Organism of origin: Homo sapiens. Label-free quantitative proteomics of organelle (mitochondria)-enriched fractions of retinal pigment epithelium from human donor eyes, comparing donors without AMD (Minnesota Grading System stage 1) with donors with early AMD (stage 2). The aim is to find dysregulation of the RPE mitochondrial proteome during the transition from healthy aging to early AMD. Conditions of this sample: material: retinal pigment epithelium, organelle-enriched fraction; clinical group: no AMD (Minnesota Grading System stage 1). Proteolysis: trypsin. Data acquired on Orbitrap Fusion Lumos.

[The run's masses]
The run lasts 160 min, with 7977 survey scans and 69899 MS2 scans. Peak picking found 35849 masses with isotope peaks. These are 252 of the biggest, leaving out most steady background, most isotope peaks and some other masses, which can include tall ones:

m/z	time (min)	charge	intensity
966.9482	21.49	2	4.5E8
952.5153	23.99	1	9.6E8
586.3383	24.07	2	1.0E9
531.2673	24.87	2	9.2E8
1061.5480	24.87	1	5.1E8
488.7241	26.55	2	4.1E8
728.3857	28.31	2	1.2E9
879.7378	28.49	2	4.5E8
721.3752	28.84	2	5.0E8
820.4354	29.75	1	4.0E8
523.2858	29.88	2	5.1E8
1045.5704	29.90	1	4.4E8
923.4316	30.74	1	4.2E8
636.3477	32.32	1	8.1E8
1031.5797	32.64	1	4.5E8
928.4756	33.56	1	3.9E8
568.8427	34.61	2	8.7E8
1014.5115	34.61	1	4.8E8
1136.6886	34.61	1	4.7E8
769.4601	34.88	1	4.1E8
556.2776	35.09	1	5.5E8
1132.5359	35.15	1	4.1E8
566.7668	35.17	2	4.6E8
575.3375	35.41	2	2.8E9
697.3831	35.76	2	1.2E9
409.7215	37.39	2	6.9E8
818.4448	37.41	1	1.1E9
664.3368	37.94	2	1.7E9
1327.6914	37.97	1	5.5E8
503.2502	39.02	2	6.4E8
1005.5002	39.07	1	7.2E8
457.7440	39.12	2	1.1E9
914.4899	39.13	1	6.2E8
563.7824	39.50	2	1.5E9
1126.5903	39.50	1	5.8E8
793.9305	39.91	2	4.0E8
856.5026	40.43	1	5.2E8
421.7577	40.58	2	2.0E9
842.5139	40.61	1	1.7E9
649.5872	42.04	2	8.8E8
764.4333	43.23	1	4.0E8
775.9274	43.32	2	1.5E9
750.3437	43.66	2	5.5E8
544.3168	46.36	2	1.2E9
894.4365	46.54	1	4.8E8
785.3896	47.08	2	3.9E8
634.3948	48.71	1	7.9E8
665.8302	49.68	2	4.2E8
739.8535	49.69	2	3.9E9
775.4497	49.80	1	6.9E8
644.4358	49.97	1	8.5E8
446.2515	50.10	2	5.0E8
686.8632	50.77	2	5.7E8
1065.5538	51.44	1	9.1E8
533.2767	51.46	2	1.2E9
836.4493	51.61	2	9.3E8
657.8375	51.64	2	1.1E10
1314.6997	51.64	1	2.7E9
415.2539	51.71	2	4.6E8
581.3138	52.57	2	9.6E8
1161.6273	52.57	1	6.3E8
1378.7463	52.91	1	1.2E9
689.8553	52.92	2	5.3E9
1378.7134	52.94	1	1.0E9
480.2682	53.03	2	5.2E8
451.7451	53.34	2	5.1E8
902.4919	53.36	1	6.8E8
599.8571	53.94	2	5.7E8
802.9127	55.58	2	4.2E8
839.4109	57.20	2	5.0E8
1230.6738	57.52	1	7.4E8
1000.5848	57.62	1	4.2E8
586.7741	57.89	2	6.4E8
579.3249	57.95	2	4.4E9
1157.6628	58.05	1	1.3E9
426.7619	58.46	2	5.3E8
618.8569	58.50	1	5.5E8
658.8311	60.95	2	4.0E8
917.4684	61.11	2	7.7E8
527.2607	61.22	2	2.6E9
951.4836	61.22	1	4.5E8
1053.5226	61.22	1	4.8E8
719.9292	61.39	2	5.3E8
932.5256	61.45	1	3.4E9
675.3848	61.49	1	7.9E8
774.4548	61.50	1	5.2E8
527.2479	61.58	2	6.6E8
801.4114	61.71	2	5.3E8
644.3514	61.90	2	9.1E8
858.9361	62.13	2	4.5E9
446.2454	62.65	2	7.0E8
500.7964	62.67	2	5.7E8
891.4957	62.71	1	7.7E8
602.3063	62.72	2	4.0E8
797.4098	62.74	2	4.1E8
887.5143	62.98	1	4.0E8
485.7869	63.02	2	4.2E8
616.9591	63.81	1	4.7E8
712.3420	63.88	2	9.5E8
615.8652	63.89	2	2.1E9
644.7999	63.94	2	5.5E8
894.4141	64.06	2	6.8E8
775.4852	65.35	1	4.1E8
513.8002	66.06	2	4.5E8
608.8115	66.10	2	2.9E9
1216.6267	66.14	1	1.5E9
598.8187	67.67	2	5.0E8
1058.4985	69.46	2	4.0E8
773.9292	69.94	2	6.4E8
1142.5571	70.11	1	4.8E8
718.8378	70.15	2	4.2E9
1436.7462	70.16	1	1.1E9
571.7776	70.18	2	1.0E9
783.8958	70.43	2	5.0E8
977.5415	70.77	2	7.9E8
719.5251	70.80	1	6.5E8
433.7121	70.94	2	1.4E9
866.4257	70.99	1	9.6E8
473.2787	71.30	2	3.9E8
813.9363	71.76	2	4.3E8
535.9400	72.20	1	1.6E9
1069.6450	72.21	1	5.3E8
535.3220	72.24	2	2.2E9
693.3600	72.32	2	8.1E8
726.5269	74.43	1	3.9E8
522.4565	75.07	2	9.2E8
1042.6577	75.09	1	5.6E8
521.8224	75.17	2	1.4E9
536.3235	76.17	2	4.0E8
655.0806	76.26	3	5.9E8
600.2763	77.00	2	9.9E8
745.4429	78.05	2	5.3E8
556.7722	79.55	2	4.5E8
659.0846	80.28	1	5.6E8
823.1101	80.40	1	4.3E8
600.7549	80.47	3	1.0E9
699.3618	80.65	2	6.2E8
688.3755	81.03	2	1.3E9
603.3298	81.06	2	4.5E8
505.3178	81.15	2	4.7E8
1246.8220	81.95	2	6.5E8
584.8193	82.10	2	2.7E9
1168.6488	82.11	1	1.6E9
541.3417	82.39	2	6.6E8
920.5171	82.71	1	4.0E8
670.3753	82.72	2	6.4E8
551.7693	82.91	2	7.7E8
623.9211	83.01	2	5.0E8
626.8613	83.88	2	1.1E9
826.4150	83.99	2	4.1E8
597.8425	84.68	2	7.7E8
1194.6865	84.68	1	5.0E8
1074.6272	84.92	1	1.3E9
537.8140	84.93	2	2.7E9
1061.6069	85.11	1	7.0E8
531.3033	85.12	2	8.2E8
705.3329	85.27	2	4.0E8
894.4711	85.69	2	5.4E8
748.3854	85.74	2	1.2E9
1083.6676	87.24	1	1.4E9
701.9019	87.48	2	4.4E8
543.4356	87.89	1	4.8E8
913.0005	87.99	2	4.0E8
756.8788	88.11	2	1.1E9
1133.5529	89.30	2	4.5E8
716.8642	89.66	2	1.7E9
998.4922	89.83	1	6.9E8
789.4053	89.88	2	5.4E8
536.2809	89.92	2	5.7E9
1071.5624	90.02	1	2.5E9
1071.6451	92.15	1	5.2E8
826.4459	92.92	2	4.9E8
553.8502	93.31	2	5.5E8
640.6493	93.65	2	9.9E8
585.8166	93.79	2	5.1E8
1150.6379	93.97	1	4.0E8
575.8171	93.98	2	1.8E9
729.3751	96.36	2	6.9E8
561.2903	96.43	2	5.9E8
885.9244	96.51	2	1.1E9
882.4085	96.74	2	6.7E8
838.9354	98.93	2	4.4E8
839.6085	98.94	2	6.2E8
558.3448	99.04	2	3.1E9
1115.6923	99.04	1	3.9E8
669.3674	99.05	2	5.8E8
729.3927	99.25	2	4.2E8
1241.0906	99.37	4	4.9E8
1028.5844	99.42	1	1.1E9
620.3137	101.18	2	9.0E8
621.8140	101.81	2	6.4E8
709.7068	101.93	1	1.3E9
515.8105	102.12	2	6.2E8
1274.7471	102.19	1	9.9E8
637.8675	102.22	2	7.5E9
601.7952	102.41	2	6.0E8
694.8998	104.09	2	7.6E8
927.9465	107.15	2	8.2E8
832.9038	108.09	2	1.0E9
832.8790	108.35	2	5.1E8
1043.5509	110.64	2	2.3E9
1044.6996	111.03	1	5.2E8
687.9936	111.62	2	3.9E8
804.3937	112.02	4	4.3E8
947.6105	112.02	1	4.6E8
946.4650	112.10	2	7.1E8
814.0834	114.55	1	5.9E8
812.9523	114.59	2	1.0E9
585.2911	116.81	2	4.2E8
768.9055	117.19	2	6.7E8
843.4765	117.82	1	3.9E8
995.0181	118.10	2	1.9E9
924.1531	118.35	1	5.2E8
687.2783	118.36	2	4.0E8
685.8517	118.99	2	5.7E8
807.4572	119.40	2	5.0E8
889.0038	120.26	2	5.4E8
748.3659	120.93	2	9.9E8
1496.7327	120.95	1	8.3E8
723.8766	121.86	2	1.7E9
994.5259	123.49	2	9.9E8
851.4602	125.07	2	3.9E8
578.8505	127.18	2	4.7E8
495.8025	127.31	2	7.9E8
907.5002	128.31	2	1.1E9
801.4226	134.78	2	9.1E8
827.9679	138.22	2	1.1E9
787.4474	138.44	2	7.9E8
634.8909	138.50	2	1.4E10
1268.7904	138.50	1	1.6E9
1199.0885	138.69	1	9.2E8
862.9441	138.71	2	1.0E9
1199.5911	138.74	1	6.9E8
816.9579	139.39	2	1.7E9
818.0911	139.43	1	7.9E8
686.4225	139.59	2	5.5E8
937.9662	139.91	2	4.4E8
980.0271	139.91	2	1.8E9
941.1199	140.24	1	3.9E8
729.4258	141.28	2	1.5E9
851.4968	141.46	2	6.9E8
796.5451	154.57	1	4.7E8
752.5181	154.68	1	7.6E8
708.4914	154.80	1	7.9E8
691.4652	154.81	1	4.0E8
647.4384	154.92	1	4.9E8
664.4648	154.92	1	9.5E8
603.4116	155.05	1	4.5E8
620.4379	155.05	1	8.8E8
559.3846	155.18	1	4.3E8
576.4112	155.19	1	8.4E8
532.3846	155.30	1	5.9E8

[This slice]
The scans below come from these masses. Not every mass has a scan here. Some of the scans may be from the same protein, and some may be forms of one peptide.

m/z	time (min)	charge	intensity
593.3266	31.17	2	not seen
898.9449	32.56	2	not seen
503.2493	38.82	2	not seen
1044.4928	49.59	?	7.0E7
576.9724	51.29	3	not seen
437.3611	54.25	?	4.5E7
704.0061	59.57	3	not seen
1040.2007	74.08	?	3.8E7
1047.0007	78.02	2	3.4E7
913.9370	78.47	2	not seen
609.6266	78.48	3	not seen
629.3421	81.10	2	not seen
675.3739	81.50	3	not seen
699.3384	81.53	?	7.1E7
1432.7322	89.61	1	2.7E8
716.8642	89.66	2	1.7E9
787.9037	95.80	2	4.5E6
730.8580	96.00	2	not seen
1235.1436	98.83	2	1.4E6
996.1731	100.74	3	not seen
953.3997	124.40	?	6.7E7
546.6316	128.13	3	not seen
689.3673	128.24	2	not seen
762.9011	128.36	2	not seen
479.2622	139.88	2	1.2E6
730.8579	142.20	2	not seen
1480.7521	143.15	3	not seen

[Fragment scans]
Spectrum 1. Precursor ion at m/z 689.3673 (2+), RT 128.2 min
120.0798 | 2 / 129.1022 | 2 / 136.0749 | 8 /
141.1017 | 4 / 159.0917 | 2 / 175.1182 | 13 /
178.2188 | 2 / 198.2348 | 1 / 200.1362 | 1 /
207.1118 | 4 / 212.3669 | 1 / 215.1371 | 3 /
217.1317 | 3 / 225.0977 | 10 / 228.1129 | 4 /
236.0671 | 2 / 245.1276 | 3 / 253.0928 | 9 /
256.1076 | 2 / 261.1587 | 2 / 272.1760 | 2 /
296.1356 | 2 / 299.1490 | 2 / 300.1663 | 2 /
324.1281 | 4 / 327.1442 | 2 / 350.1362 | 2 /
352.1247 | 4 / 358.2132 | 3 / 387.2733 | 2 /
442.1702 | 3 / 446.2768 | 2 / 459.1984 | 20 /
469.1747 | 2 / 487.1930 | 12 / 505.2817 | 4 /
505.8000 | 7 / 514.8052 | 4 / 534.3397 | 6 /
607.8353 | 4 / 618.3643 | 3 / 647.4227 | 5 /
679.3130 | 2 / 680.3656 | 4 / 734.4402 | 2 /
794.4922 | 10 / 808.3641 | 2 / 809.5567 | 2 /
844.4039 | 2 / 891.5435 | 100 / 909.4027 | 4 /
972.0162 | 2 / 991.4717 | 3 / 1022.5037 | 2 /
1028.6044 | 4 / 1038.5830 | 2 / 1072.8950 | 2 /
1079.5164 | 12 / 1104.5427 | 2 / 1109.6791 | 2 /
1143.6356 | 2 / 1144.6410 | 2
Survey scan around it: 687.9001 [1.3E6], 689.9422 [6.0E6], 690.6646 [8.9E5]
Leading candidate: YADHPFIFLVR
Confidence in the match: 99%
Other contenders: n/a
From: Serpin H1 (SERPINH1, P50454)
Annotation: F immonium 120.0798 | Y immonium 136.0749 | y1 175.1182 | a2 207.1118 | internal PF-28 217.1317 | internal DH-28 225.0977 | internal PF 245.1276 | internal DH 253.0928 | internal FI 261.1587 | internal ADH 324.1281 | b3 350.1362 | internal PFI 358.2132 | y3 387.2733 | y7^2 446.2768 | a4 459.1984 | b4-18 469.1747 | b4 487.1930 | internal PFIF 505.2817 | y8^2 514.8052 | y4 534.3397 | y10^2 607.8353 | internal PFIFL 618.3643 | y5 647.4227 | p-18^2 680.3656 | y6 794.4922 | b7 844.4039 | y7 891.5435 | b8 991.4717 | y8 1028.6044 | b9 1104.5427 | y9 1143.6356 | y9 isotope 1144.6410

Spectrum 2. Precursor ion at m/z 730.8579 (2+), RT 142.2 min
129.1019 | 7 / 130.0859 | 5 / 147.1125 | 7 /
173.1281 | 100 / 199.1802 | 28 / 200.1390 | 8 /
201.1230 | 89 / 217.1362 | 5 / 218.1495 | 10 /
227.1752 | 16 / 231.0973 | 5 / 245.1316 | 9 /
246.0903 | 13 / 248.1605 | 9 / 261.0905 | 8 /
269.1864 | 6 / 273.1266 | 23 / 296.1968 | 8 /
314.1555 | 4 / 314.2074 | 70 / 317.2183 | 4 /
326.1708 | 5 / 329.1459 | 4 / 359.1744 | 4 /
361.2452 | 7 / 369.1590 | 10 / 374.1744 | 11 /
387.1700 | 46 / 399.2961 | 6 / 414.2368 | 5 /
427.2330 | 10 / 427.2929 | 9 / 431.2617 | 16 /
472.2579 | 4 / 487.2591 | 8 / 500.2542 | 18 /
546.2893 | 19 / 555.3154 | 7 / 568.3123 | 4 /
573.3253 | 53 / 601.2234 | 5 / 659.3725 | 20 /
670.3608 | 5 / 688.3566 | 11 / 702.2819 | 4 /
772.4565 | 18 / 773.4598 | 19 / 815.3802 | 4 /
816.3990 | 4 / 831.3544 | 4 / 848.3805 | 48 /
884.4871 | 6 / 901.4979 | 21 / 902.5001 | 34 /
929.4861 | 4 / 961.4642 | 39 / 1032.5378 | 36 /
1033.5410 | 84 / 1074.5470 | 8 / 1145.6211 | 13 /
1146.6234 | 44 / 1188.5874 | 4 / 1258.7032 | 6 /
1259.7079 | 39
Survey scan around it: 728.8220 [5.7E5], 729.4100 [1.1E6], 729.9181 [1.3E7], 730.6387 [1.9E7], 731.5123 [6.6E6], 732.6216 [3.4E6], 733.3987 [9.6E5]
Leading candidate: [Formyl]-IMNLIC[Carbamidomethyl]DPDLTK
Confidence in the match: 90%
Other contenders: n/a
From: Retinol dehydrogenase 5 (RDH5, Q92781)
Annotation: y1-18 129.1019 | y1-17 130.0859 | y1 147.1125 | a2 245.1316 | y2 248.1605 | b2 273.1266 | internal PDL 326.1708 | a3 359.1744 | y3 361.2452 | b3-18 369.1590 | b3 387.1700 | a4 472.2579 | b4 500.2542 | y5-18 555.3154 | y5 573.3253 | y6 688.3566 | y7-17 831.3544 | y7 848.3805 | y8 961.4642 | y9 1074.5470 | y10 1188.5874

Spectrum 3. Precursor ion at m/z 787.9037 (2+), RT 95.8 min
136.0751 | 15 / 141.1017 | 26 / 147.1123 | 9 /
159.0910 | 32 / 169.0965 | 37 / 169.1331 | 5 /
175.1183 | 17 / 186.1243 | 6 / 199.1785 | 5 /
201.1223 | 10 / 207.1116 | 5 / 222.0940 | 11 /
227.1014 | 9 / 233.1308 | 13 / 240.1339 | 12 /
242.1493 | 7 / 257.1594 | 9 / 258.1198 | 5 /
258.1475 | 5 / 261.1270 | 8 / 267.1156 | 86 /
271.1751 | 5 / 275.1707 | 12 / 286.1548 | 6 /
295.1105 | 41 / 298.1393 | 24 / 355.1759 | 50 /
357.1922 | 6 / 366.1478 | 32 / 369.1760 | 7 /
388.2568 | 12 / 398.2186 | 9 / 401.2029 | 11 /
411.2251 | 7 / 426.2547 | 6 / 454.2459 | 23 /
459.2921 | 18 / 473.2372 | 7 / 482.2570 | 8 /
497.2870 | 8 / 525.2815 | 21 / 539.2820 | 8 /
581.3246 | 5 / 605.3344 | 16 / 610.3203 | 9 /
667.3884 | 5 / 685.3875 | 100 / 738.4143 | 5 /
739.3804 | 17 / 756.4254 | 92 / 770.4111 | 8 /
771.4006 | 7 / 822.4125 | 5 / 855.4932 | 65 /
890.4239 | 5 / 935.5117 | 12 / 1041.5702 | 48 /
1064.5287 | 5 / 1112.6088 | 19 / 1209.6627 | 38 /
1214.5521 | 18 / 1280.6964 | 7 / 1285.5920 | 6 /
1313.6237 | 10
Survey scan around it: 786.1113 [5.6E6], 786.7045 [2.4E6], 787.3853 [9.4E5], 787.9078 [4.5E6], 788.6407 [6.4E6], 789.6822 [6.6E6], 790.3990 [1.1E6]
Leading candidate: MYAPAWVAPEALQK
Confidence in the match: 99%
Other contenders: n/a
From: Scaffold protein ILK (ILK, Q13418)
Annotation: Y immonium 136.0751 | internal AP-28 141.1017 | y1 147.1123 | W immonium 159.0910 | internal AP 169.0965 | internal PE 227.1014 | internal APA 240.1339 | internal LQ 242.1493 | y2-18 257.1594 | y2-17 258.1475 | a2 267.1156 | y2 275.1707 | internal WV 286.1548 | b2 295.1105 | internal APE 298.1393 | internal PAW 355.1759 | internal AWV 357.1922 | b3 366.1478 | internal APEA 369.1760 | y3 388.2568 | internal PEAL 411.2251 | internal PAWV 454.2459 | y4 459.2921 | internal PAWVA 525.2815 | internal PEALQ 539.2820 | y11^2 605.3344 | y6 685.3875 | y7-18 738.4143 | y7 756.4254 | y8 855.4932 | b8 890.4239 | y9 1041.5702 | y10 1112.6088 | y11 1209.6627 | y12 1280.6964

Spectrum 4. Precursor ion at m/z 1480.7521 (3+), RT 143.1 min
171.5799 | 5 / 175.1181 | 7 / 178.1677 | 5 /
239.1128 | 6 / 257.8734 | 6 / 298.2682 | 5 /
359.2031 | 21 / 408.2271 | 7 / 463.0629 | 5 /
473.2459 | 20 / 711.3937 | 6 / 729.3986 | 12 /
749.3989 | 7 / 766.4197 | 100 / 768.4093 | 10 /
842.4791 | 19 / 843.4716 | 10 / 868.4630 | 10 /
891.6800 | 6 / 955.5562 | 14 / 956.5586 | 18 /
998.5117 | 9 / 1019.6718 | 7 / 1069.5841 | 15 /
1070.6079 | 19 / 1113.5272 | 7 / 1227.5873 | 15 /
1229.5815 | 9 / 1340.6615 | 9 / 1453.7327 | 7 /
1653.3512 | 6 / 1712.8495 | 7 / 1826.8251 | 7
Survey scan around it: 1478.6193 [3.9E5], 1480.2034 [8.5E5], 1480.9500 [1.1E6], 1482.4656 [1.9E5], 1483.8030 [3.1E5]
Leading candidate: not identified
Some peaks fit a peptide that may have been co-isolated: THLYTLILNPDNSFEILVDQSVVNSGNLLNDMTPPVNPSR/3 at m/z 1479.75, with y1 175.1181 | b2 239.1128 | y3 359.2031 | y4 473.2459 | y7 766.4197 | b7 842.4791 | b8 955.5562 | y9 998.5117 | y12 1340.6615

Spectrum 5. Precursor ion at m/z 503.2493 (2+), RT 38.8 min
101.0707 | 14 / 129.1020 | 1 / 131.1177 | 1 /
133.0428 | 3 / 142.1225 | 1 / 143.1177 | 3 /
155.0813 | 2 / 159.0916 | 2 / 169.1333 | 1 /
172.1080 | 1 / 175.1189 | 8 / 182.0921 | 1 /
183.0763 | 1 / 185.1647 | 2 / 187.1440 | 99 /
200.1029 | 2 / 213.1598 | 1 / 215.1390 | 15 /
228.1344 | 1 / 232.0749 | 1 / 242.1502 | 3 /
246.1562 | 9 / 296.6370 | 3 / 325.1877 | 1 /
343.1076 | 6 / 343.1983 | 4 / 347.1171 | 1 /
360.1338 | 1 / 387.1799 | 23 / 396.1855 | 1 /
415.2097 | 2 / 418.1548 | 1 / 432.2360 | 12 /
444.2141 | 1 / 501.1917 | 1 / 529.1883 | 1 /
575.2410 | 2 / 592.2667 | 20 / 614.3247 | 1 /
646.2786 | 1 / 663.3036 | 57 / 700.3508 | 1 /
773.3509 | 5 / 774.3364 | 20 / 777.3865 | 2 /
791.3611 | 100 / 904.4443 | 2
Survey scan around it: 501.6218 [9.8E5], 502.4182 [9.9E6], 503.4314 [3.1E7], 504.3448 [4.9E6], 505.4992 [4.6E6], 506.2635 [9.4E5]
Leading candidate: TLQAC[Carbamidomethyl]WAR
Confidence in the match: 99%
Other contenders: n/a
From: Retinol dehydrogenase 5 (RDH5, Q92781)
Annotation: Q immonium 101.0707 | C(cam) immonium 133.0428 | W immonium 159.0916 | internal QA-28 172.1080 | y1 175.1189 | a2 187.1440 | internal QA 200.1029 | b2 215.1390 | internal AC[Carbamidomethyl] 232.0749 | internal LQ 242.1502 | y2 246.1562 | y4^2 296.6370 | b3-18 325.1877 | b3 343.1983 | internal C[Carbamidomethyl]W 347.1171 | internal QAC[Carbamidomethyl] 360.1338 | y6^2 396.1855 | y3-17 415.2097 | internal AC[Carbamidomethyl]W 418.1548 | y3 432.2360 | y7-17^2 444.2141 | y4-17 575.2410 | y4 592.2667 | y5-17 646.2786 | y5 663.3036 | y6-17 774.3364 | y6 791.3611 | y7 904.4443

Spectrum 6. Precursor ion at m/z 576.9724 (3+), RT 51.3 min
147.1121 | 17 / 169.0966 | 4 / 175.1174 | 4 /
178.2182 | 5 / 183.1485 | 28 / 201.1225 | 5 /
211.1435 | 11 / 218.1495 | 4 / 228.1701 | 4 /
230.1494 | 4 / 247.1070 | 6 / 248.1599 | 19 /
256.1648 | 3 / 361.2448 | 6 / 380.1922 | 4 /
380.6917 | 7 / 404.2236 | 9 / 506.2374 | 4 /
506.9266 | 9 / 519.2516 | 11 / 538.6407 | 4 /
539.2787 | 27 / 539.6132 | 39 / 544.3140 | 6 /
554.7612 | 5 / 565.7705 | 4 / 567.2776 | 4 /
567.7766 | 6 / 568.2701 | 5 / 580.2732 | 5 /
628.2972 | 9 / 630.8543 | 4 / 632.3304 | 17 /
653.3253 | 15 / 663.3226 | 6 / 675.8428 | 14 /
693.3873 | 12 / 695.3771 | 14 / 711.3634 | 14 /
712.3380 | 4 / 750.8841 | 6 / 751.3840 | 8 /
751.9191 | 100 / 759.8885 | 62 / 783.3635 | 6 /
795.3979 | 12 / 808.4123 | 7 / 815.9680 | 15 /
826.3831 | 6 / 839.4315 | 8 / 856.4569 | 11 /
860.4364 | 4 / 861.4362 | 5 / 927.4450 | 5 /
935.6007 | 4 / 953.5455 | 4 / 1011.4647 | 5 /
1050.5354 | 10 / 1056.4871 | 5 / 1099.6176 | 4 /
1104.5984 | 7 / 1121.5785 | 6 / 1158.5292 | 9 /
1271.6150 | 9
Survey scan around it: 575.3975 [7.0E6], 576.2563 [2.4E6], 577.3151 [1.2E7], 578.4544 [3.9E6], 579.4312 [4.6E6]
Leading candidate: LPPATQAH[Carbamidomethyl]YGGAFLTK
Confidence in the match: 90%
Other contenders: n/a
From: Retinol dehydrogenase 5 (RDH5, Q92781)
Annotation: y1 147.1121 | a2 183.1485 | b2 211.1435 | y2-18 230.1494 | y2 248.1599 | y3 361.2448 | y14^3 506.9266 | y15^3 539.2787 | y15^3 isotope 539.6132 | b11-17^2 567.2776 | internal PATQAH[Carbamidomethyl] 663.3226 | y12^2 675.8428 | y7 693.3873 | y13^2 711.3634 | y14-18^2 750.8841 | y14-17^2 751.3840 | y14^2 759.8885 | y15^2 808.4123 | y8-17 839.4315 | y8 856.4569 | y9 1050.5354 | y10 1121.5785

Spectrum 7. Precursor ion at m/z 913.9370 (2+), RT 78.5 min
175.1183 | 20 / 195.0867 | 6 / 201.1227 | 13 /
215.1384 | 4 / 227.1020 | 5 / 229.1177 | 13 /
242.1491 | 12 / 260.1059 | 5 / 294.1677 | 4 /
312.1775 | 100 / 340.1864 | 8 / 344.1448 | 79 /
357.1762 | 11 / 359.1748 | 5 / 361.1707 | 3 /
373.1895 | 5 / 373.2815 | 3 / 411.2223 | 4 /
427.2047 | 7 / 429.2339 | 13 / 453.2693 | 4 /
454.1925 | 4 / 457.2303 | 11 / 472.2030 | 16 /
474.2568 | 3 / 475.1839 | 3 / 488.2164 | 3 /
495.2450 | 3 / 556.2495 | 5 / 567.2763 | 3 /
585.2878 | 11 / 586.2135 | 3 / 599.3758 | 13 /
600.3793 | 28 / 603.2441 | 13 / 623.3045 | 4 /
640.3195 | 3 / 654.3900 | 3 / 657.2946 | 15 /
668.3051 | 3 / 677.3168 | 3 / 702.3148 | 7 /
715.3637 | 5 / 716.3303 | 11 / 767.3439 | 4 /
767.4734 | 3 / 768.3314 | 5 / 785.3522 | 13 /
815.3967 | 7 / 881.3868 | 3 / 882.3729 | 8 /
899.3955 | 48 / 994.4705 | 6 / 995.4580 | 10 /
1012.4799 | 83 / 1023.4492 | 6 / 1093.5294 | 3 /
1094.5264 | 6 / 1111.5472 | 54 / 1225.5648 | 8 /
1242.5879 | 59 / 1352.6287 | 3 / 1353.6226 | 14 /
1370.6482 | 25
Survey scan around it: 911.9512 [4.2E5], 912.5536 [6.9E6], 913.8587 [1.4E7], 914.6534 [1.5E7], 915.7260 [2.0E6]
Leading candidate: IDDLQMVLNQTEDHR
Confidence in the match: 99%
Other contenders: n/a
From: V-type proton ATPase 116 kDa subunit a 1 (ATP6V0A1, Q93050)
Annotation: y1 175.1183 | a2 201.1227 | b2 229.1177 | internal LQ 242.1491 | internal QM 260.1059 | y2-18 294.1677 | y2 312.1775 | b3 344.1448 | internal DLQ 357.1762 | internal QMV 359.1748 | internal LQM 373.1895 | y3 427.2047 | a4 429.2339 | b4 457.2303 | internal DDLQ 472.2030 | internal DLQM 488.2164 | y4 556.2495 | b5-18 567.2763 | b5 585.2878 | y5 657.2946 | y11-17^2 677.3168 | b6 716.3303 | y6-18 767.3439 | y6-17 768.3314 | y6 785.3522 | b7 815.3967 | y7-18 881.3868 | y7-17 882.3729 | y7 899.3955 | y8-18 994.4705 | y8-17 995.4580 | y8 1012.4799 | y9-18 1093.5294 | y9-17 1094.5264 | y9 1111.5472 | y10-17 1225.5648 | y10 1242.5879 | y11-18 1352.6287 | y11-17 1353.6226 | y11 1370.6482

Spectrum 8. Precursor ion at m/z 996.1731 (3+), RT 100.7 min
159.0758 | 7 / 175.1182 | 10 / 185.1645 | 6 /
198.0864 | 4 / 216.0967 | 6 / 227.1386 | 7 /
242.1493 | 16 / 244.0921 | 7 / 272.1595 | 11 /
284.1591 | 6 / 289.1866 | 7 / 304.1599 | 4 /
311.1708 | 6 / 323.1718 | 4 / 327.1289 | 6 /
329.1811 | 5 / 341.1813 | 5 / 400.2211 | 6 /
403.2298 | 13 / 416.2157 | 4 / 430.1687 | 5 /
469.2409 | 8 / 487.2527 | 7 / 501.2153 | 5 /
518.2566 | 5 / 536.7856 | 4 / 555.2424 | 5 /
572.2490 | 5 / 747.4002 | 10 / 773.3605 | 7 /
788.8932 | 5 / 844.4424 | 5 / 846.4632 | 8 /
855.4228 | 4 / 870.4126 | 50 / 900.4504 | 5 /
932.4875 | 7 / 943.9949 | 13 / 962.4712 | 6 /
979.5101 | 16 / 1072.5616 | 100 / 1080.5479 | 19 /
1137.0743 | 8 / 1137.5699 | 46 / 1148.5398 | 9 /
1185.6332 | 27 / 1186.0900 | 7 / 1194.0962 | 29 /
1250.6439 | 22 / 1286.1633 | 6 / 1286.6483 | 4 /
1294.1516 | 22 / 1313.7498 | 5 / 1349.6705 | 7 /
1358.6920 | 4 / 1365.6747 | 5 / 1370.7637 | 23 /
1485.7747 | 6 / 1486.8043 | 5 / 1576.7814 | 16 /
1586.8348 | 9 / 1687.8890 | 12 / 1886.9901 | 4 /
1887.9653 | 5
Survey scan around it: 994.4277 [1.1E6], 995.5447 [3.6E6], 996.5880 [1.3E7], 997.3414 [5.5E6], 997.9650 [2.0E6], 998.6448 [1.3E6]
Leading candidate: SALQSINEWAAQTTDGKLPEVTKDVER
Confidence in the match: 99%
Other contenders: n/a
From: Serpin H1 (SERPINH1, P50454)
Annotation: b2 159.0758 | y1 175.1182 | internal QS-18 198.0864 | internal QS 216.0967 | internal LQ 242.1493 | internal NE 244.0921 | b3 272.1595 | y2 304.1599 | internal LQS-18 311.1708 | internal LQS 329.1811 | b4 400.2211 | y3 403.2298 | internal NEW 430.1687 | b5-18 469.2409 | b5 487.2527 | y4 518.2566 | y9^2 536.7856 | y6 747.4002 | y15^2 844.4424 | y7 846.4632 | y17^2 943.9949 | y18^2 979.5101 | y9 1072.5616 | y20^2 1137.0743 | y10 1185.6332 | y21^2 1194.0962 | y22^2 1250.6439 | y23^2 1294.1516 | y11 1313.7498 | y24-17^2 1349.6705 | y12 1370.7637 | y13 1485.7747 | y14 1586.8348 | y15 1687.8890 | y17 1886.9901
Likely interfering peptide: TSLNPNDLGPLPPGWEER/2 at m/z 996.49, with b4 416.2157 | y6 773.3605 | b8 855.4228 | y7 870.4126 | y9 1080.5479 | y10 1137.5699 | y12 1365.6747 | y14 1576.7814

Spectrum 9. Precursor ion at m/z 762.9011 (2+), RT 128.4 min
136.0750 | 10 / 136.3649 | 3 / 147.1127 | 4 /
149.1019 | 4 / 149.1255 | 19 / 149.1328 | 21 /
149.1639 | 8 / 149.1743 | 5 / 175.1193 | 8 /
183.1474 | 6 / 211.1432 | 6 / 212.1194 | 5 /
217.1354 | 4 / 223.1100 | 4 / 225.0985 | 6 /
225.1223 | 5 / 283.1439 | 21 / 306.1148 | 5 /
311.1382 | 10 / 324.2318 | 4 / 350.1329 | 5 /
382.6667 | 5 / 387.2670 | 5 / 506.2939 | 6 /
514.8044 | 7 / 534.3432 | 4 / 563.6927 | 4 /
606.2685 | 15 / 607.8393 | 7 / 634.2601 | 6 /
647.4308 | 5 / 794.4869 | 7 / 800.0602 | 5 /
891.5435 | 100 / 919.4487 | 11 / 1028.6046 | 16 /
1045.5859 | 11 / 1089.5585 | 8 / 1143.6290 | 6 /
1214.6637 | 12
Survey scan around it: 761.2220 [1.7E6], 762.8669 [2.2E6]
Relative to scan 1, this peptide measures about 147.07 Da heavier. Shared peaks include that scan's y4, y5, y6, y7, y8, y8^2, y9 and y10^2. Shifted by that mass: scan 1's b4 to 634.2601 (b5 here).
Leading candidate: FYADHPFIFLVR
Confidence in the match: 99%
Other contenders: n/a
From: Serpin H1 (SERPINH1, P50454)
Annotation: Y immonium 136.0750 | y1 175.1193 | a2 283.1439 | b2 311.1382 | internal YAD 350.1329 | y3 387.2670 | y8-17^2 506.2939 | y8^2 514.8044 | y4 534.3432 | a5 606.2685 | y10^2 607.8393 | b5 634.2601 | y5 647.4308 | y6 794.4869 | y7 891.5435 | y8 1028.6046 | y9 1143.6290 | y10 1214.6637

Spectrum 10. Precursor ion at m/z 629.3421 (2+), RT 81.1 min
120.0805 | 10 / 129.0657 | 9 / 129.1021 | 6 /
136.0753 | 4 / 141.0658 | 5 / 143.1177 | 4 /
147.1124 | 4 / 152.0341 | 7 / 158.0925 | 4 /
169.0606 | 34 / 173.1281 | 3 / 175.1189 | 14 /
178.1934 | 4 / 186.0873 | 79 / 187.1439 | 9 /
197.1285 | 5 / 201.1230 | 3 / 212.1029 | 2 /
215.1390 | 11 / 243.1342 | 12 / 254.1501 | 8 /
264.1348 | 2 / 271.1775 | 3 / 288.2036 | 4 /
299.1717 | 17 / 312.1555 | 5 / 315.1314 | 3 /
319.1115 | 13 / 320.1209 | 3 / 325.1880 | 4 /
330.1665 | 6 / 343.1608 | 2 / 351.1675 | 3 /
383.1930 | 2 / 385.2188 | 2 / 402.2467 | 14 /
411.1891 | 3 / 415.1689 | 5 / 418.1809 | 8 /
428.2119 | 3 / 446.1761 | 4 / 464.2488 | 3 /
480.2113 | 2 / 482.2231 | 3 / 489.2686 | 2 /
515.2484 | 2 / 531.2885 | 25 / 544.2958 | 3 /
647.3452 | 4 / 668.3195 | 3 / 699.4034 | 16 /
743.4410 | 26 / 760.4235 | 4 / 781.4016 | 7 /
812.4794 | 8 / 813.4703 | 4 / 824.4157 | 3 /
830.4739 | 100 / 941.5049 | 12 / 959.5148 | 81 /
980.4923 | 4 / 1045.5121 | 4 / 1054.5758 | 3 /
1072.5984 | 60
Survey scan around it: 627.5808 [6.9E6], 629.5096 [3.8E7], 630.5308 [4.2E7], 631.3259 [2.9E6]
Leading candidate: GQLESIVENIR
Confidence in the match: 99%
Other contenders: n/a
From: ATP-dependent 6-phosphofructokinase, liver type (PFKL, P17858)
Annotation: a2 158.0925 | b2-17 169.0606 | internal SI-28 173.1281 | y1 175.1189 | b2 186.0873 | internal SI 201.1230 | internal LE-28 215.1390 | internal LE 243.1342 | a3 271.1775 | y2 288.2036 | b3 299.1717 | internal LES-18 312.1555 | internal LES 330.1665 | internal VEN 343.1608 | y3-17 385.2188 | y3 402.2467 | b4-17 411.1891 | b4 428.2119 | b5 515.2484 | y4 531.2885 | y6 743.4410 | y7 830.4739 | y8-18 941.5049 | y8 959.5148 | y9 1072.5984

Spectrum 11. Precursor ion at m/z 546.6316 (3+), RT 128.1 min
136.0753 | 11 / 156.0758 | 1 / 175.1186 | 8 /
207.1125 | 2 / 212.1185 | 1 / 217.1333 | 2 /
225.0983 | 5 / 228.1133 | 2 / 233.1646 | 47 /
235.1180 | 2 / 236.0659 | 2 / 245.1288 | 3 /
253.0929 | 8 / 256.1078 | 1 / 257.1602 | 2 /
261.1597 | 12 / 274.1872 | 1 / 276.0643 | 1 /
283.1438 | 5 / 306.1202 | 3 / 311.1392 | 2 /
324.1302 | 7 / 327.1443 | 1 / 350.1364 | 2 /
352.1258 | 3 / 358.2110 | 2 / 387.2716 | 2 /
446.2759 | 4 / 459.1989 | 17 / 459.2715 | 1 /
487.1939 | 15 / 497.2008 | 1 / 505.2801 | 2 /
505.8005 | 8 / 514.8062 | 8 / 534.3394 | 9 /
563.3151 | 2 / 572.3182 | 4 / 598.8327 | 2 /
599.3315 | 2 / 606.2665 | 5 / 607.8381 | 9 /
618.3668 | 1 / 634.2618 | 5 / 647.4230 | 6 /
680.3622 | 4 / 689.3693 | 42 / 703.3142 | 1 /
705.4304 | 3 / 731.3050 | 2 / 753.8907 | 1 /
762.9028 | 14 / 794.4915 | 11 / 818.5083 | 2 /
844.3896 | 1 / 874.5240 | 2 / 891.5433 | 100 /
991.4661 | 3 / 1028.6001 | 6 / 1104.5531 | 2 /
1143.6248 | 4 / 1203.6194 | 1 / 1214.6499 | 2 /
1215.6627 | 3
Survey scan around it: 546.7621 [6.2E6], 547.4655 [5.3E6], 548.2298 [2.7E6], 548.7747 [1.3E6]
Compared with scan 9, this peptide measures about 113.09 Da heavier. Recurring here: scan 9's y4, y5, y6, y7, y8, y8^2, y9 and y10^2.
Leading candidate: LFYADHPFIFLVR
Confidence in the match: 99%
Other contenders: n/a
From: Serpin H1 (SERPINH1, P50454)
Annotation: Y immonium 136.0753 | y1 175.1186 | internal PF-28 217.1333 | internal DH-28 225.0983 | a2 233.1646 | internal HP 235.1180 | internal PF 245.1288 | internal DH 253.0929 | y2-17 257.1602 | b2 261.1597 | y2 274.1872 | internal FY-28 283.1438 | internal FY 311.1392 | internal ADH 324.1302 | internal YAD 350.1364 | internal PFI 358.2110 | y3 387.2716 | y7^2 446.2759 | internal YADH 487.1939 | internal FYAD 497.2008 | internal PFIF 505.2801 | y8^2 514.8062 | y4 534.3394 | y9-18^2 563.3151 | y9^2 572.3182 | y10-18^2 598.8327 | y10-18^2 isotope 599.3315 | y10^2 607.8381 | internal PFIFL 618.3668 | y5 647.4230 | y11-18^2 680.3622 | y11^2 689.3693 | y12-18^2 753.8907 | y12^2 762.9028 | y6 794.4915 | y7-17 874.5240 | y7 891.5433 | b8 991.4661 | y8 1028.6001 | b9 1104.5531 | y9 1143.6248

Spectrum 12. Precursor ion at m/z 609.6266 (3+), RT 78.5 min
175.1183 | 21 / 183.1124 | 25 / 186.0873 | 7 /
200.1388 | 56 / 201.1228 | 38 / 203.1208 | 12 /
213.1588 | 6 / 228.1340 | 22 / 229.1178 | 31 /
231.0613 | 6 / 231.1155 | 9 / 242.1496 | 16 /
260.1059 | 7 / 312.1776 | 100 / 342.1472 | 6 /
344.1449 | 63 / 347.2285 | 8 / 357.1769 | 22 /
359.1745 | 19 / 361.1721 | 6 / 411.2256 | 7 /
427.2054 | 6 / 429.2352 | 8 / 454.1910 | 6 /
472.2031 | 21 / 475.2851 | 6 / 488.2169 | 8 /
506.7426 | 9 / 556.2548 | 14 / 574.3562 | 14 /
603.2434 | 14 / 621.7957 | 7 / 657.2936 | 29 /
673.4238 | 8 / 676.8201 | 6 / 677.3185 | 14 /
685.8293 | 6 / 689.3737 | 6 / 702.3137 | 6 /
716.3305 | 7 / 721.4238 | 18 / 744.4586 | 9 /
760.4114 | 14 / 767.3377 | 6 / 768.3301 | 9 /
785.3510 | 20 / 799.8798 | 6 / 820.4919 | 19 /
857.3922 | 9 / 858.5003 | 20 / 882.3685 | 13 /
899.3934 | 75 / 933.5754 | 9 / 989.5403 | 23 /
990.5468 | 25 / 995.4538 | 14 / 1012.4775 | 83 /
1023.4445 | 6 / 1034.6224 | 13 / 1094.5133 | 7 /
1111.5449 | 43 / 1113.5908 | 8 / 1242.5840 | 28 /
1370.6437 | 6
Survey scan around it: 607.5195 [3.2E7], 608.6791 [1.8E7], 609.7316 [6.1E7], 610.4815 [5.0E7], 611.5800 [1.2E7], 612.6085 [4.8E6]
Same neutral mass as scan 7, in a different charge state and at about the same time. Recurring here: scan 7's y3, y5, y6, y7, y8, y9, y10 and y11.
Leading candidate: IDDLQMVLNQTEDHR
Confidence in the match: 99%
Other contenders: n/a
From: V-type proton ATPase 116 kDa subunit a 1 (ATP6V0A1, Q93050)
Annotation: y1 175.1183 | a2 201.1228 | internal MV-28 203.1208 | internal VL 213.1588 | b2 229.1178 | internal DD 231.0613 | internal MV 231.1155 | internal LQ 242.1496 | internal QM 260.1059 | y2 312.1776 | b3 344.1449 | internal DLQ 357.1769 | y3 427.2054 | internal DDLQ 472.2031 | internal DLQM 488.2169 | y8^2 506.7426 | y10^2 621.7957 | y5 657.2936 | y11-18^2 676.8201 | y11-17^2 677.3185 | y11^2 685.8293 | b6 716.3305 | y6-18 767.3377 | y6-17 768.3301 | y6 785.3510 | y13^2 799.8798 | y14^2 857.3922 | y7-17 882.3685 | y7 899.3934 | y8-17 995.4538 | y8 1012.4775 | y9-17 1094.5133 | y9 1111.5449 | y10 1242.5840 | y11 1370.6437
Likely interfering peptide: NLMNAVVQTVK/2 at m/z 608.84, with b2 228.1340 | y3 347.2285 | b3 359.1745 | y4 475.2851 | y5 574.3562 | y6 673.4238 | y7 744.4586 | y8 858.5003 | y9 989.5403

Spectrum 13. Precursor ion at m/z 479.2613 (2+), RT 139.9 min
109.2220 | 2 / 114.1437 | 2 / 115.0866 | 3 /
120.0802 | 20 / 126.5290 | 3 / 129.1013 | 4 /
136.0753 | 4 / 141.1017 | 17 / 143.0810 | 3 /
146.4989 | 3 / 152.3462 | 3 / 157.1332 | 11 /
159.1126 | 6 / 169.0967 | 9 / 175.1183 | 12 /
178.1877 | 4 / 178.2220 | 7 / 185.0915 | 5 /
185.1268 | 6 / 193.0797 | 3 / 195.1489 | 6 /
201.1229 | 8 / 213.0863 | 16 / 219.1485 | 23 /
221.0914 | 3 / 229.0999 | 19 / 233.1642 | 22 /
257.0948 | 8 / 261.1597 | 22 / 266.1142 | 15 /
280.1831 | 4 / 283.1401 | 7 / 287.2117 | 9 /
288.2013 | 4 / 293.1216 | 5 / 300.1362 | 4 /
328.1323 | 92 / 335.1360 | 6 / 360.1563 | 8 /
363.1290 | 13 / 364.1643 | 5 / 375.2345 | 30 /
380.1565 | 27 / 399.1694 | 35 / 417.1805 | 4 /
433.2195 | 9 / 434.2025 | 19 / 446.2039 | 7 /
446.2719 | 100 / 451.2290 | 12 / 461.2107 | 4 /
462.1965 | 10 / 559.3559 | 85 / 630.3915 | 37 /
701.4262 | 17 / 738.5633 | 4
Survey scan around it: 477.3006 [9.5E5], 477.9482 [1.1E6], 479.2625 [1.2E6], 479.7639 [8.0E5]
Leading candidate: C[Pyro-carbamidomethyl]LAALASLR
Confidence in the match: 75%
Other contenders: other (25%)
From: Interleukin enhancer-binding factor 3 (ILF3, Q12906), if the peptide is right
Annotation: internal AA-28 115.0866 | internal AA 143.0810 | internal LA-28 157.1332 | y1 175.1183 | internal LA 185.1268 | internal SL 201.1229 | a2 229.0999 | b2 257.0948 | y5^2 280.1831 | y2 288.2013 | a3 300.1362 | b3 328.1323 | y3 375.2345 | b4 399.1694 | y4 446.2719 | y5 559.3559 | y6 630.3915 | y7 701.4262

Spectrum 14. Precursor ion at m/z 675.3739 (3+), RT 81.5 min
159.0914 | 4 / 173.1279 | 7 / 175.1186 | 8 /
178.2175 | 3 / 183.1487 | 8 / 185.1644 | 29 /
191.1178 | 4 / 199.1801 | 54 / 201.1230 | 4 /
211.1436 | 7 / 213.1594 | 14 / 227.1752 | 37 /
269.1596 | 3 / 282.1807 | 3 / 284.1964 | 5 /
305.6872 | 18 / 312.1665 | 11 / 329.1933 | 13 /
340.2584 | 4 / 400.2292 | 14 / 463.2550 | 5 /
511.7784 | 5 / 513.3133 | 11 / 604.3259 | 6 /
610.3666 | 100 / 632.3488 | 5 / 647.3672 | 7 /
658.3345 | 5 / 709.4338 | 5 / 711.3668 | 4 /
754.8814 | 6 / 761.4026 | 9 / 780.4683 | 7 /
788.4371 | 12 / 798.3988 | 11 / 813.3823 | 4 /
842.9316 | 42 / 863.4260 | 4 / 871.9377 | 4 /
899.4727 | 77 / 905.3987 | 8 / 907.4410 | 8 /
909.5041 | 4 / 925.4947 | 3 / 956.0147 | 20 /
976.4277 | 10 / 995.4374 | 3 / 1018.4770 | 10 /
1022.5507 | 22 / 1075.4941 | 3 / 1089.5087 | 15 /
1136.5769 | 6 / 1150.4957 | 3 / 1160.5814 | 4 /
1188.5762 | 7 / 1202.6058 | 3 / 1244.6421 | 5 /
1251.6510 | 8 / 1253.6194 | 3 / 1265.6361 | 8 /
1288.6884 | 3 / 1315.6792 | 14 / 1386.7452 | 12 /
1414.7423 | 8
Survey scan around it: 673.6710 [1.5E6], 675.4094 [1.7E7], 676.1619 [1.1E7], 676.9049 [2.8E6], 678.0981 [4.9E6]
Leading candidate: ILIYNRPNMEAVPLAPGR
Confidence in the match: 99%
Other contenders: n/a
From: Acyl-CoA synthetase short-chain family member 3, mitochondrial (ACSS3, Q9H6R3)
Annotation: y1 175.1186 | internal PL-28 183.1487 | a2 199.1801 | internal PL 211.1436 | b2 227.1752 | internal PLA 282.1807 | y6^2 305.6872 | y3-17 312.1665 | y3 329.1933 | b3 340.2584 | y4 400.2292 | y10-18^2 511.7784 | y5 513.3133 | y6 610.3666 | y7 709.4338 | y14^2 761.4026 | y8 780.4683 | y15^2 842.9316 | y16^2 899.4727 | y9 909.5041 | b17^2 925.4947 | y17^2 956.0147 | y10-18 1022.5507 | y11-18 1136.5769 | b10 1244.6421 | y12 1251.6510 | b11 1315.6792 | a12 1386.7452 | b12 1414.7423
Likely interfering peptide: LVAFSSGVENPHGVWAVTR/3 at m/z 676.02, with b2 213.1594 | b3 284.1964 | y5 632.3488 | y7 788.4371 | y11 1265.6361

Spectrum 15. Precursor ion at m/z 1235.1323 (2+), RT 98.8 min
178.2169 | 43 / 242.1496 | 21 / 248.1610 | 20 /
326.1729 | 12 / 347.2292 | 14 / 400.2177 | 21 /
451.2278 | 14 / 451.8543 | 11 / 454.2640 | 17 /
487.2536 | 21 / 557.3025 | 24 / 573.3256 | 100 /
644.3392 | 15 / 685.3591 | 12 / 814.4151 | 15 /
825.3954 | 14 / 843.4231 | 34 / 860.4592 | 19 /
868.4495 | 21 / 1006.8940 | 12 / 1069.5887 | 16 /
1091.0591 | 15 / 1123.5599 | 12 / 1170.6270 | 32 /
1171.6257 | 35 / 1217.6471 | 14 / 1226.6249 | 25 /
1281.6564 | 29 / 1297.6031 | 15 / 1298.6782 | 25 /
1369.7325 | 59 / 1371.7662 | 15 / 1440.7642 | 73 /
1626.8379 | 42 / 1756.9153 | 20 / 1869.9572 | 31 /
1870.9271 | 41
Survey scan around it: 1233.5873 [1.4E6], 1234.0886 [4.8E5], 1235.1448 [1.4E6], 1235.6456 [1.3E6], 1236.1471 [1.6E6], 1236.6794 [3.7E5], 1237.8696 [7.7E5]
Compared with scan 8, this peptide measures about 517.25 Da lighter. The peaks in common include that scan's b4 and b5. Moved by the same mass, divided by the ion's charge: scan 8's y14 to 1069.5887 (y10 here), y15 to 1170.6270 (y11 here), y17 to 1369.7325 (y13 here), y17^2 to 685.3591 (y13^2 here).
Leading candidate: SALQSINEWAAQTTD[Dehydrated]GKLPEVTK
Confidence in the match: 60%
Other contenders: SALQSINEWAAQTT[Dehydrated]DGKLPEVTK (25%); other (15%)
Positional isomers that this scan does not fully resolve.
From: Serpin H1 (SERPINH1, P50454)
Annotation (top candidate): internal LQ 242.1496 | y2 248.1610 | internal PEV 326.1729 | y3 347.2292 | b4 400.2177 | b5 487.2536 | y5 573.3256 | y13^2 685.3591 | b8-18 825.3954 | b8 843.4231 | y10 1069.5887 | y20-17^2 1091.0591 | y11 1170.6270 | y11 isotope 1171.6257 | p-17^2 1226.6249 | y12-17 1281.6564 | y12 1298.6782 | y13 1369.7325 | y14 1440.7642 | y15 1626.8379 | y17 1869.9572

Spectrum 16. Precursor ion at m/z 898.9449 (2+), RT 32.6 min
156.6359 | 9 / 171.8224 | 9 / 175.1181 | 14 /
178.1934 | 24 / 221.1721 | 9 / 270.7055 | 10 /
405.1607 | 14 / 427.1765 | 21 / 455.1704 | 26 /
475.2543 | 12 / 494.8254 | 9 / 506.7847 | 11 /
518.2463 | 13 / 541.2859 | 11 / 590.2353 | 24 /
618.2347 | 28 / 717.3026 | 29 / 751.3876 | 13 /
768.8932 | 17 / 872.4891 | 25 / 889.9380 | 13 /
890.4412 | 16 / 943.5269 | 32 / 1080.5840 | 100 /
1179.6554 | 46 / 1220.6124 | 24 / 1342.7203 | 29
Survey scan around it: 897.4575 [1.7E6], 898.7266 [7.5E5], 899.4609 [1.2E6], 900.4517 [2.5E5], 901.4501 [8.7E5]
Leading candidate: MEGHYVHAGNIIATQR
Confidence in the match: 99%
Other contenders: n/a
From: Large ribosomal subunit protein bL27m (MRPL27, Q9P0M9)
Annotation: y1 175.1181 | a4 427.1765 | b4 455.1704 | y4 475.2543 | a5 590.2353 | b5 618.2347 | b6 717.3026 | y14^2 768.8932 | y8 872.4891 | p-18^2 889.9380 | p-17^2 890.4412 | y9 943.5269 | y10 1080.5840 | y11 1179.6554 | y12 1342.7203

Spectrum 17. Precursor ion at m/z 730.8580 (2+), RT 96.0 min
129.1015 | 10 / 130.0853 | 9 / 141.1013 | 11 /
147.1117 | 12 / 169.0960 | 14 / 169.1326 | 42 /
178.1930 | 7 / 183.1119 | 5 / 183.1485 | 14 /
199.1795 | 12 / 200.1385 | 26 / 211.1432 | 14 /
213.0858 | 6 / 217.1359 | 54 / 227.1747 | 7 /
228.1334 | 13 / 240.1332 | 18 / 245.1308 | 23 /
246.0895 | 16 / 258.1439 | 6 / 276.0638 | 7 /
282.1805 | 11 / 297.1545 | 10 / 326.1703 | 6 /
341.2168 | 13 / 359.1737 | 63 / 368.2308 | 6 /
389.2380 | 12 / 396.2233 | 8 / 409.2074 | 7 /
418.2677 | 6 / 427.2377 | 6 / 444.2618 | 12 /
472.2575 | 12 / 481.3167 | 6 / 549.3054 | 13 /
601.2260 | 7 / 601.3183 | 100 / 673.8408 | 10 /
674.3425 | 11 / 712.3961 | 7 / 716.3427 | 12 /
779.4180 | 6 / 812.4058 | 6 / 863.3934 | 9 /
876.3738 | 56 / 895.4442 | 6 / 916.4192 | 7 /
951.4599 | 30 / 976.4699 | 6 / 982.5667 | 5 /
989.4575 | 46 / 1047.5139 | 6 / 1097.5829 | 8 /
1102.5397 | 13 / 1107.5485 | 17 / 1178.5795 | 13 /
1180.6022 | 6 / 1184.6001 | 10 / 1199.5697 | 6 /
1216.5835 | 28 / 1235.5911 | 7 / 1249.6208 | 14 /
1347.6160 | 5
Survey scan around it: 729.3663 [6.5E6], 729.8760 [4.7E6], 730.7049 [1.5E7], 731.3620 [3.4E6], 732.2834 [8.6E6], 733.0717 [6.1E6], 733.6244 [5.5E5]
Leading candidate: IMNLIC[Carbamidomethyl]DPDLT[Formyl]K
Confidence in the match: 90%
Other contenders: n/a
From: Retinol dehydrogenase 5 (RDH5, Q92781)
Annotation: y1-18 129.1015 | y1-17 130.0853 | y1 147.1117 | internal LI-28 199.1795 | internal NL-28 200.1385 | internal DP 213.0858 | a2 217.1359 | internal LI 227.1747 | internal NL 228.1334 | b2 245.1308 | internal MN 246.0895 | y2-18 258.1439 | internal C[Carbamidomethyl]D 276.0638 | internal PDL 326.1703 | internal NLI 341.2168 | b3 359.1737 | y3 389.2380 | a4 444.2618 | b4 472.2575 | y5 601.3183 | y6 716.3427 | y7 876.3738 | y8 989.4575 | y9 1102.5397 | y10 1216.5835 | y11 1347.6160

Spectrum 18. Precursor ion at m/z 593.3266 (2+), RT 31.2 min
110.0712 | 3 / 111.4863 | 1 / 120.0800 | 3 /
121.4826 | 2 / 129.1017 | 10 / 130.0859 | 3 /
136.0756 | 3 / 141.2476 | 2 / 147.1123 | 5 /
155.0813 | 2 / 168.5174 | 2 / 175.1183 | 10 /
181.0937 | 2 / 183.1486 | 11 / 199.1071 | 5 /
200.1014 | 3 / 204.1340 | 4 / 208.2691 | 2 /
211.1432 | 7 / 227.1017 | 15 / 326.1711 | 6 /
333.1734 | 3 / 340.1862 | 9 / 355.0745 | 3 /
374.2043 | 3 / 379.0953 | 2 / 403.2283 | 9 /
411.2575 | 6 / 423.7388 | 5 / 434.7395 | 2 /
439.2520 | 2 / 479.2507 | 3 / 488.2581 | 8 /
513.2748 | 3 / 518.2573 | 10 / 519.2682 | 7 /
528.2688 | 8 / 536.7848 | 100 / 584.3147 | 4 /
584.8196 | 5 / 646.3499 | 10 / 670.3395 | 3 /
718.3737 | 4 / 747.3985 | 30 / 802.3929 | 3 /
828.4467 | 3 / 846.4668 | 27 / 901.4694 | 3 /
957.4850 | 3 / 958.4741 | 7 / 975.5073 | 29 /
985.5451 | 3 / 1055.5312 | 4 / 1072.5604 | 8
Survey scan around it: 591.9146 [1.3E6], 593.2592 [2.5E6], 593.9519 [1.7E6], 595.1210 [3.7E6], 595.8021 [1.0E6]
Relative to scan 8, this peptide measures about 1800.86 Da lighter. Recurring here: that scan's y1, y3, y4, y6, y7, y9 and y9^2.
Leading candidate: LPEVTKDVER
Confidence in the match: 99%
Other contenders: n/a
From: Serpin H1 (SERPINH1, P50454)
Annotation: y1 175.1183 | a2 183.1486 | internal PE-28 199.1071 | b2 211.1432 | internal PE 227.1017 | internal PEV 326.1711 | b3 340.1862 | y6^2 374.2043 | y3 403.2283 | a4 411.2575 | y7^2 423.7388 | b4 439.2520 | y8-18^2 479.2507 | y8^2 488.2581 | y4 518.2573 | y9-17^2 528.2688 | y9^2 536.7848 | p-18^2 584.3147 | p-17^2 584.8196 | y5 646.3499 | internal PEVTKD 670.3395 | y6 747.3985 | y7-18 828.4467 | y7 846.4668 | y8-17 958.4741 | y8 975.5073 | y9-17 1055.5312 | y9 1072.5604

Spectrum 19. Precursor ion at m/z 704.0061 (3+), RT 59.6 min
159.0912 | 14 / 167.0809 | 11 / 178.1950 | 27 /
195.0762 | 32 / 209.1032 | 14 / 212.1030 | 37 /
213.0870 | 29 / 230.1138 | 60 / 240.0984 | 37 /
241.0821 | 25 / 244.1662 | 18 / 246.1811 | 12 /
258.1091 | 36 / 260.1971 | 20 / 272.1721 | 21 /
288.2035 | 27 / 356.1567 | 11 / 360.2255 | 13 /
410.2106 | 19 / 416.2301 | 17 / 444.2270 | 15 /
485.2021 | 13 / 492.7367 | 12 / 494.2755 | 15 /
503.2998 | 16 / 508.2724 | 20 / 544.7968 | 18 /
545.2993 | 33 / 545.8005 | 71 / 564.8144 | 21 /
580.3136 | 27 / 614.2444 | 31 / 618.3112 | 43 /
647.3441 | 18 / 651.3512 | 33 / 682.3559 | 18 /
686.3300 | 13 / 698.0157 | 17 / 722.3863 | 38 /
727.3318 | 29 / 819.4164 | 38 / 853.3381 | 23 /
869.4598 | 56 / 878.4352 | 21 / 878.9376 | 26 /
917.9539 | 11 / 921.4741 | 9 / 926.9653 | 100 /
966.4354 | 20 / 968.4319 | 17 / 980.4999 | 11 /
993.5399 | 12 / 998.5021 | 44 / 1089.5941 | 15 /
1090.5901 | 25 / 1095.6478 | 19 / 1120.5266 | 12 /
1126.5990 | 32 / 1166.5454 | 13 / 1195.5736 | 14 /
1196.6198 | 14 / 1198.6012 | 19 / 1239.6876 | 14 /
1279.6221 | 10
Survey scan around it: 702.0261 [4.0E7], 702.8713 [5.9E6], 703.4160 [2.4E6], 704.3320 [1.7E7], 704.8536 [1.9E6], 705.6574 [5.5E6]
Leading candidate: QEPGSNEEIKEFAAGYNVK
Confidence in the match: 99%
Other contenders: n/a
From: Phospholipid hydroperoxide glutathione peroxidase GPX4 (GPX4, P36969)
Annotation: a2 230.1138 | b2-18 240.0984 | b2-17 241.0821 | y2 246.1811 | b2 258.1091 | internal PGSN 356.1567 | y3 360.2255 | internal PGSNE 485.2021 | y5 580.3136 | internal PGSNEE 614.2444 | y17^3 618.3112 | y6 651.3512 | p-18^3 698.0157 | y7 722.3863 | b8-18 853.3381 | y8 869.4598 | y16^2 878.4352 | y16^2 isotope 878.9376 | y17-18^2 917.9539 | y17^2 926.9653 | b9-18 966.4354 | y9-18 980.4999 | y9 998.5021 | y10 1126.5990 | y11 1239.6876

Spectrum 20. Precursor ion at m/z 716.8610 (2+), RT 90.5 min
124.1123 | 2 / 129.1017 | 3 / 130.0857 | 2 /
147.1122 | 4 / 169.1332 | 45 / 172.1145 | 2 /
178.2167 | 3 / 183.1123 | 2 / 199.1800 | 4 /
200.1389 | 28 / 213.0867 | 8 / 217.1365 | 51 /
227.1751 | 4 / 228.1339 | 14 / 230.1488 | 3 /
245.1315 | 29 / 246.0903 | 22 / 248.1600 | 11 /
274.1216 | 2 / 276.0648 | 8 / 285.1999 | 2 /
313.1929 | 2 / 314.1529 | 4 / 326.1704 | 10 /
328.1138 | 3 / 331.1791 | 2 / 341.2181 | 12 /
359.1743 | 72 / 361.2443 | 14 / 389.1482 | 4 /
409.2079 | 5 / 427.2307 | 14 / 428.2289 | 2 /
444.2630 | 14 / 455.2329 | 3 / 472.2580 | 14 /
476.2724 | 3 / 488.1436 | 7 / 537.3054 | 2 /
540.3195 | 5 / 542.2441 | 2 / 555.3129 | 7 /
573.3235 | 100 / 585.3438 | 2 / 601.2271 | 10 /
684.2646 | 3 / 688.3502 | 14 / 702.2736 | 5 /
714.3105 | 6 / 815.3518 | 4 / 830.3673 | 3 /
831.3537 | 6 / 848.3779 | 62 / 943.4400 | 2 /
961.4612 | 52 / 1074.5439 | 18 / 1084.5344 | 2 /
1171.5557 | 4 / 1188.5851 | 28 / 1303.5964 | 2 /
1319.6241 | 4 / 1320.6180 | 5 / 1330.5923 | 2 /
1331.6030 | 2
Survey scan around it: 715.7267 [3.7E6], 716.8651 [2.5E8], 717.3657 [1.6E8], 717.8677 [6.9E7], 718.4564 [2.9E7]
Against scan 2, the neutral mass is about 27.99 Da lighter. Shared peaks include scan 2's y2, y3, y5, y6, y7, y8, y9 and y10. Moved by the same mass: scan 2's b2 to 245.1315, b3 to 359.1743, b4 to 472.2580.
Leading candidate: IMNLIC[Carbamidomethyl]DPDLTK
Confidence in the match: 99%
Other contenders: n/a
From: Retinol dehydrogenase 5 (RDH5, Q92781)
Annotation: y1-18 129.1017 | y1-17 130.0857 | y1 147.1122 | internal LI-28 199.1800 | internal NL-28 200.1389 | internal DP 213.0867 | a2 217.1365 | internal LI 227.1751 | internal NL 228.1339 | y2-18 230.1488 | b2 245.1315 | internal MN 246.0903 | y2 248.1600 | internal IC[Carbamidomethyl] 274.1216 | internal C[Carbamidomethyl]D 276.0648 | internal PDL 326.1704 | internal DPD 328.1138 | a3 331.1791 | internal NLI 341.2181 | b3 359.1743 | y3 361.2443 | internal IC[Carbamidomethyl]D 389.1482 | a4 444.2630 | b4-17 455.2329 | b4 472.2580 | y4 476.2724 | internal C[Carbamidomethyl]DPD 488.1436 | y5-18 555.3129 | y5 573.3235 | b5 585.3438 | y6 688.3502 | y7-18 830.3673 | y7-17 831.3537 | y7 848.3779 | y8-18 943.4400 | y8 961.4612 | y9 1074.5439 | y10-17 1171.5557 | y10 1188.5851 | y11 1319.6241 | y11 isotope 1320.6180

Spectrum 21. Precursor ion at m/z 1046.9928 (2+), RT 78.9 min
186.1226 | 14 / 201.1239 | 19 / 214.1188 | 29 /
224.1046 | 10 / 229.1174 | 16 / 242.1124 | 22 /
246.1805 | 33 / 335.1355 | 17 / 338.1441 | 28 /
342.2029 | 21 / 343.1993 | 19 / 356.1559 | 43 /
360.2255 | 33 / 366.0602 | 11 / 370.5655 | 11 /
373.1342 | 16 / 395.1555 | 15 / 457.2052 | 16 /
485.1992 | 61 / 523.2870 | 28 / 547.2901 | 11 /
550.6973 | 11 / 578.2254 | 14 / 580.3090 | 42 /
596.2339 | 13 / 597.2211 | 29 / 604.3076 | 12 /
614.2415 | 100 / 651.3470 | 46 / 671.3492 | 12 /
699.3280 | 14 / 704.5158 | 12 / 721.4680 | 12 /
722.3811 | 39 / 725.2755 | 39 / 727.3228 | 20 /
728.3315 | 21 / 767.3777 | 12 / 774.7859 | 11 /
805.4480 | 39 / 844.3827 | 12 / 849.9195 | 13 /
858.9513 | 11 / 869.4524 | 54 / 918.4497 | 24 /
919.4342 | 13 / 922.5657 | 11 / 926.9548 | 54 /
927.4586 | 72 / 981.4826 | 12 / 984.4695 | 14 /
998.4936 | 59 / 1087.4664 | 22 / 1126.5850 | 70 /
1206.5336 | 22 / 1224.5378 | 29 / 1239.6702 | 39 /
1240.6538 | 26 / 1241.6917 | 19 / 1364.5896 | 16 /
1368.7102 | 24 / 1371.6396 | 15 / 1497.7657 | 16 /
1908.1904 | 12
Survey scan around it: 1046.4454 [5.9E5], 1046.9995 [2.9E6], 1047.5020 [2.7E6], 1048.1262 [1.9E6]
Compared with scan 19, this peptide measures about 17.03 Da lighter. Recurring here: scan 19's y5, y6, y7, y8, y9, y10, y11 and y17^2.
Leading candidate: [Gln->pyro-Glu]-QEPGSNEEIKEFAAGYNVK
Confidence in the match: 99%
Other contenders: n/a
From: Phospholipid hydroperoxide glutathione peroxidase GPX4 (GPX4, P36969)
Annotation: internal NV-28 186.1226 | internal NV 214.1188 | internal PGS-18 224.1046 | internal PGS 242.1124 | y2 246.1805 | internal GYN 335.1355 | y3-17 343.1993 | internal PGSN 356.1559 | y3 360.2255 | internal NEE 373.1342 | b4 395.1555 | internal PGSNE 485.1992 | y4 523.2870 | b6-18 578.2254 | y5 580.3090 | b6 596.2339 | internal PGSNEE 614.2415 | y6 651.3470 | y7 722.3811 | b7 725.2755 | y15^2 849.9195 | y8 869.4524 | y17-17^2 918.4497 | y17^2 926.9548 | y17^2 isotope 927.4586 | y9 998.4936 | y10 1126.5850 | b11-18 1206.5336 | b11 1224.5378 | y11 1239.6702 | y12 1368.7102 | y13 1497.7657

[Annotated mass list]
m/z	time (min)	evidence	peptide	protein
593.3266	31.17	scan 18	LPEVTKDVER	SERPINH1
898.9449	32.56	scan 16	MEGHYVHAGNIIATQR	MRPL27
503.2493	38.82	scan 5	TLQAC[Carbamidomethyl]WAR	RDH5
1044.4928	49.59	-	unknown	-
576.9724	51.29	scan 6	LPPATQAH[Carbamidomethyl]YGGAFLTK	RDH5
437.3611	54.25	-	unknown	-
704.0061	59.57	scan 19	QEPGSNEEIKEFAAGYNVK	GPX4
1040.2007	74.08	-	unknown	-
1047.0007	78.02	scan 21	[Gln->pyro-Glu]-QEPGSNEEIKEFAAGYNVK	GPX4
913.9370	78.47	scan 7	IDDLQMVLNQTEDHR	ATP6V0A1
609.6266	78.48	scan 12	IDDLQMVLNQTEDHR	ATP6V0A1
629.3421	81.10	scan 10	GQLESIVENIR	PFKL
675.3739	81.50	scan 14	ILIYNRPNMEAVPLAPGR	ACSS3
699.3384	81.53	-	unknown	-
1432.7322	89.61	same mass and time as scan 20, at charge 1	IMNLIC[Carbamidomethyl]DPDLTK	RDH5
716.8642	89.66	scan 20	IMNLIC[Carbamidomethyl]DPDLTK	RDH5
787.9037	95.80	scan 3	MYAPAWVAPEALQK	ILK
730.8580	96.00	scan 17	IMNLIC[Carbamidomethyl]DPDLT[Formyl]K	RDH5
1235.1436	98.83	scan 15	SALQSINEWAAQTTD[Dehydrated]GKLPEVTK (site uncertain)	SERPINH1
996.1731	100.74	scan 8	SALQSINEWAAQTTDGKLPEVTKDVER	SERPINH1
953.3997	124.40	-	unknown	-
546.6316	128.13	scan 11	LFYADHPFIFLVR	SERPINH1
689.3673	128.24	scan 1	YADHPFIFLVR	SERPINH1
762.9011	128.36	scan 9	FYADHPFIFLVR	SERPINH1
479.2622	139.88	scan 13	C[Pyro-carbamidomethyl]LAALASLR (uncertain)	ILF3, if the peptide is right
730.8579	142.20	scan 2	[Formyl]-IMNLIC[Carbamidomethyl]DPDLTK	RDH5
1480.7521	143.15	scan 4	unknown	-

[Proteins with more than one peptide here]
- Scans 1, 8, 9, 11, 15 and 18: 6 peptides of Serpin H1 (SERPINH1, P50454). These scans cover residues 168-194 and 381-393 of its 418 residues.
- Scans 2, 5, 6, 17 and 20: 3 peptides of Retinol dehydrogenase 5 (RDH5, Q92781). These scans cover residues 221-244 and 252-263 of its 318 residues.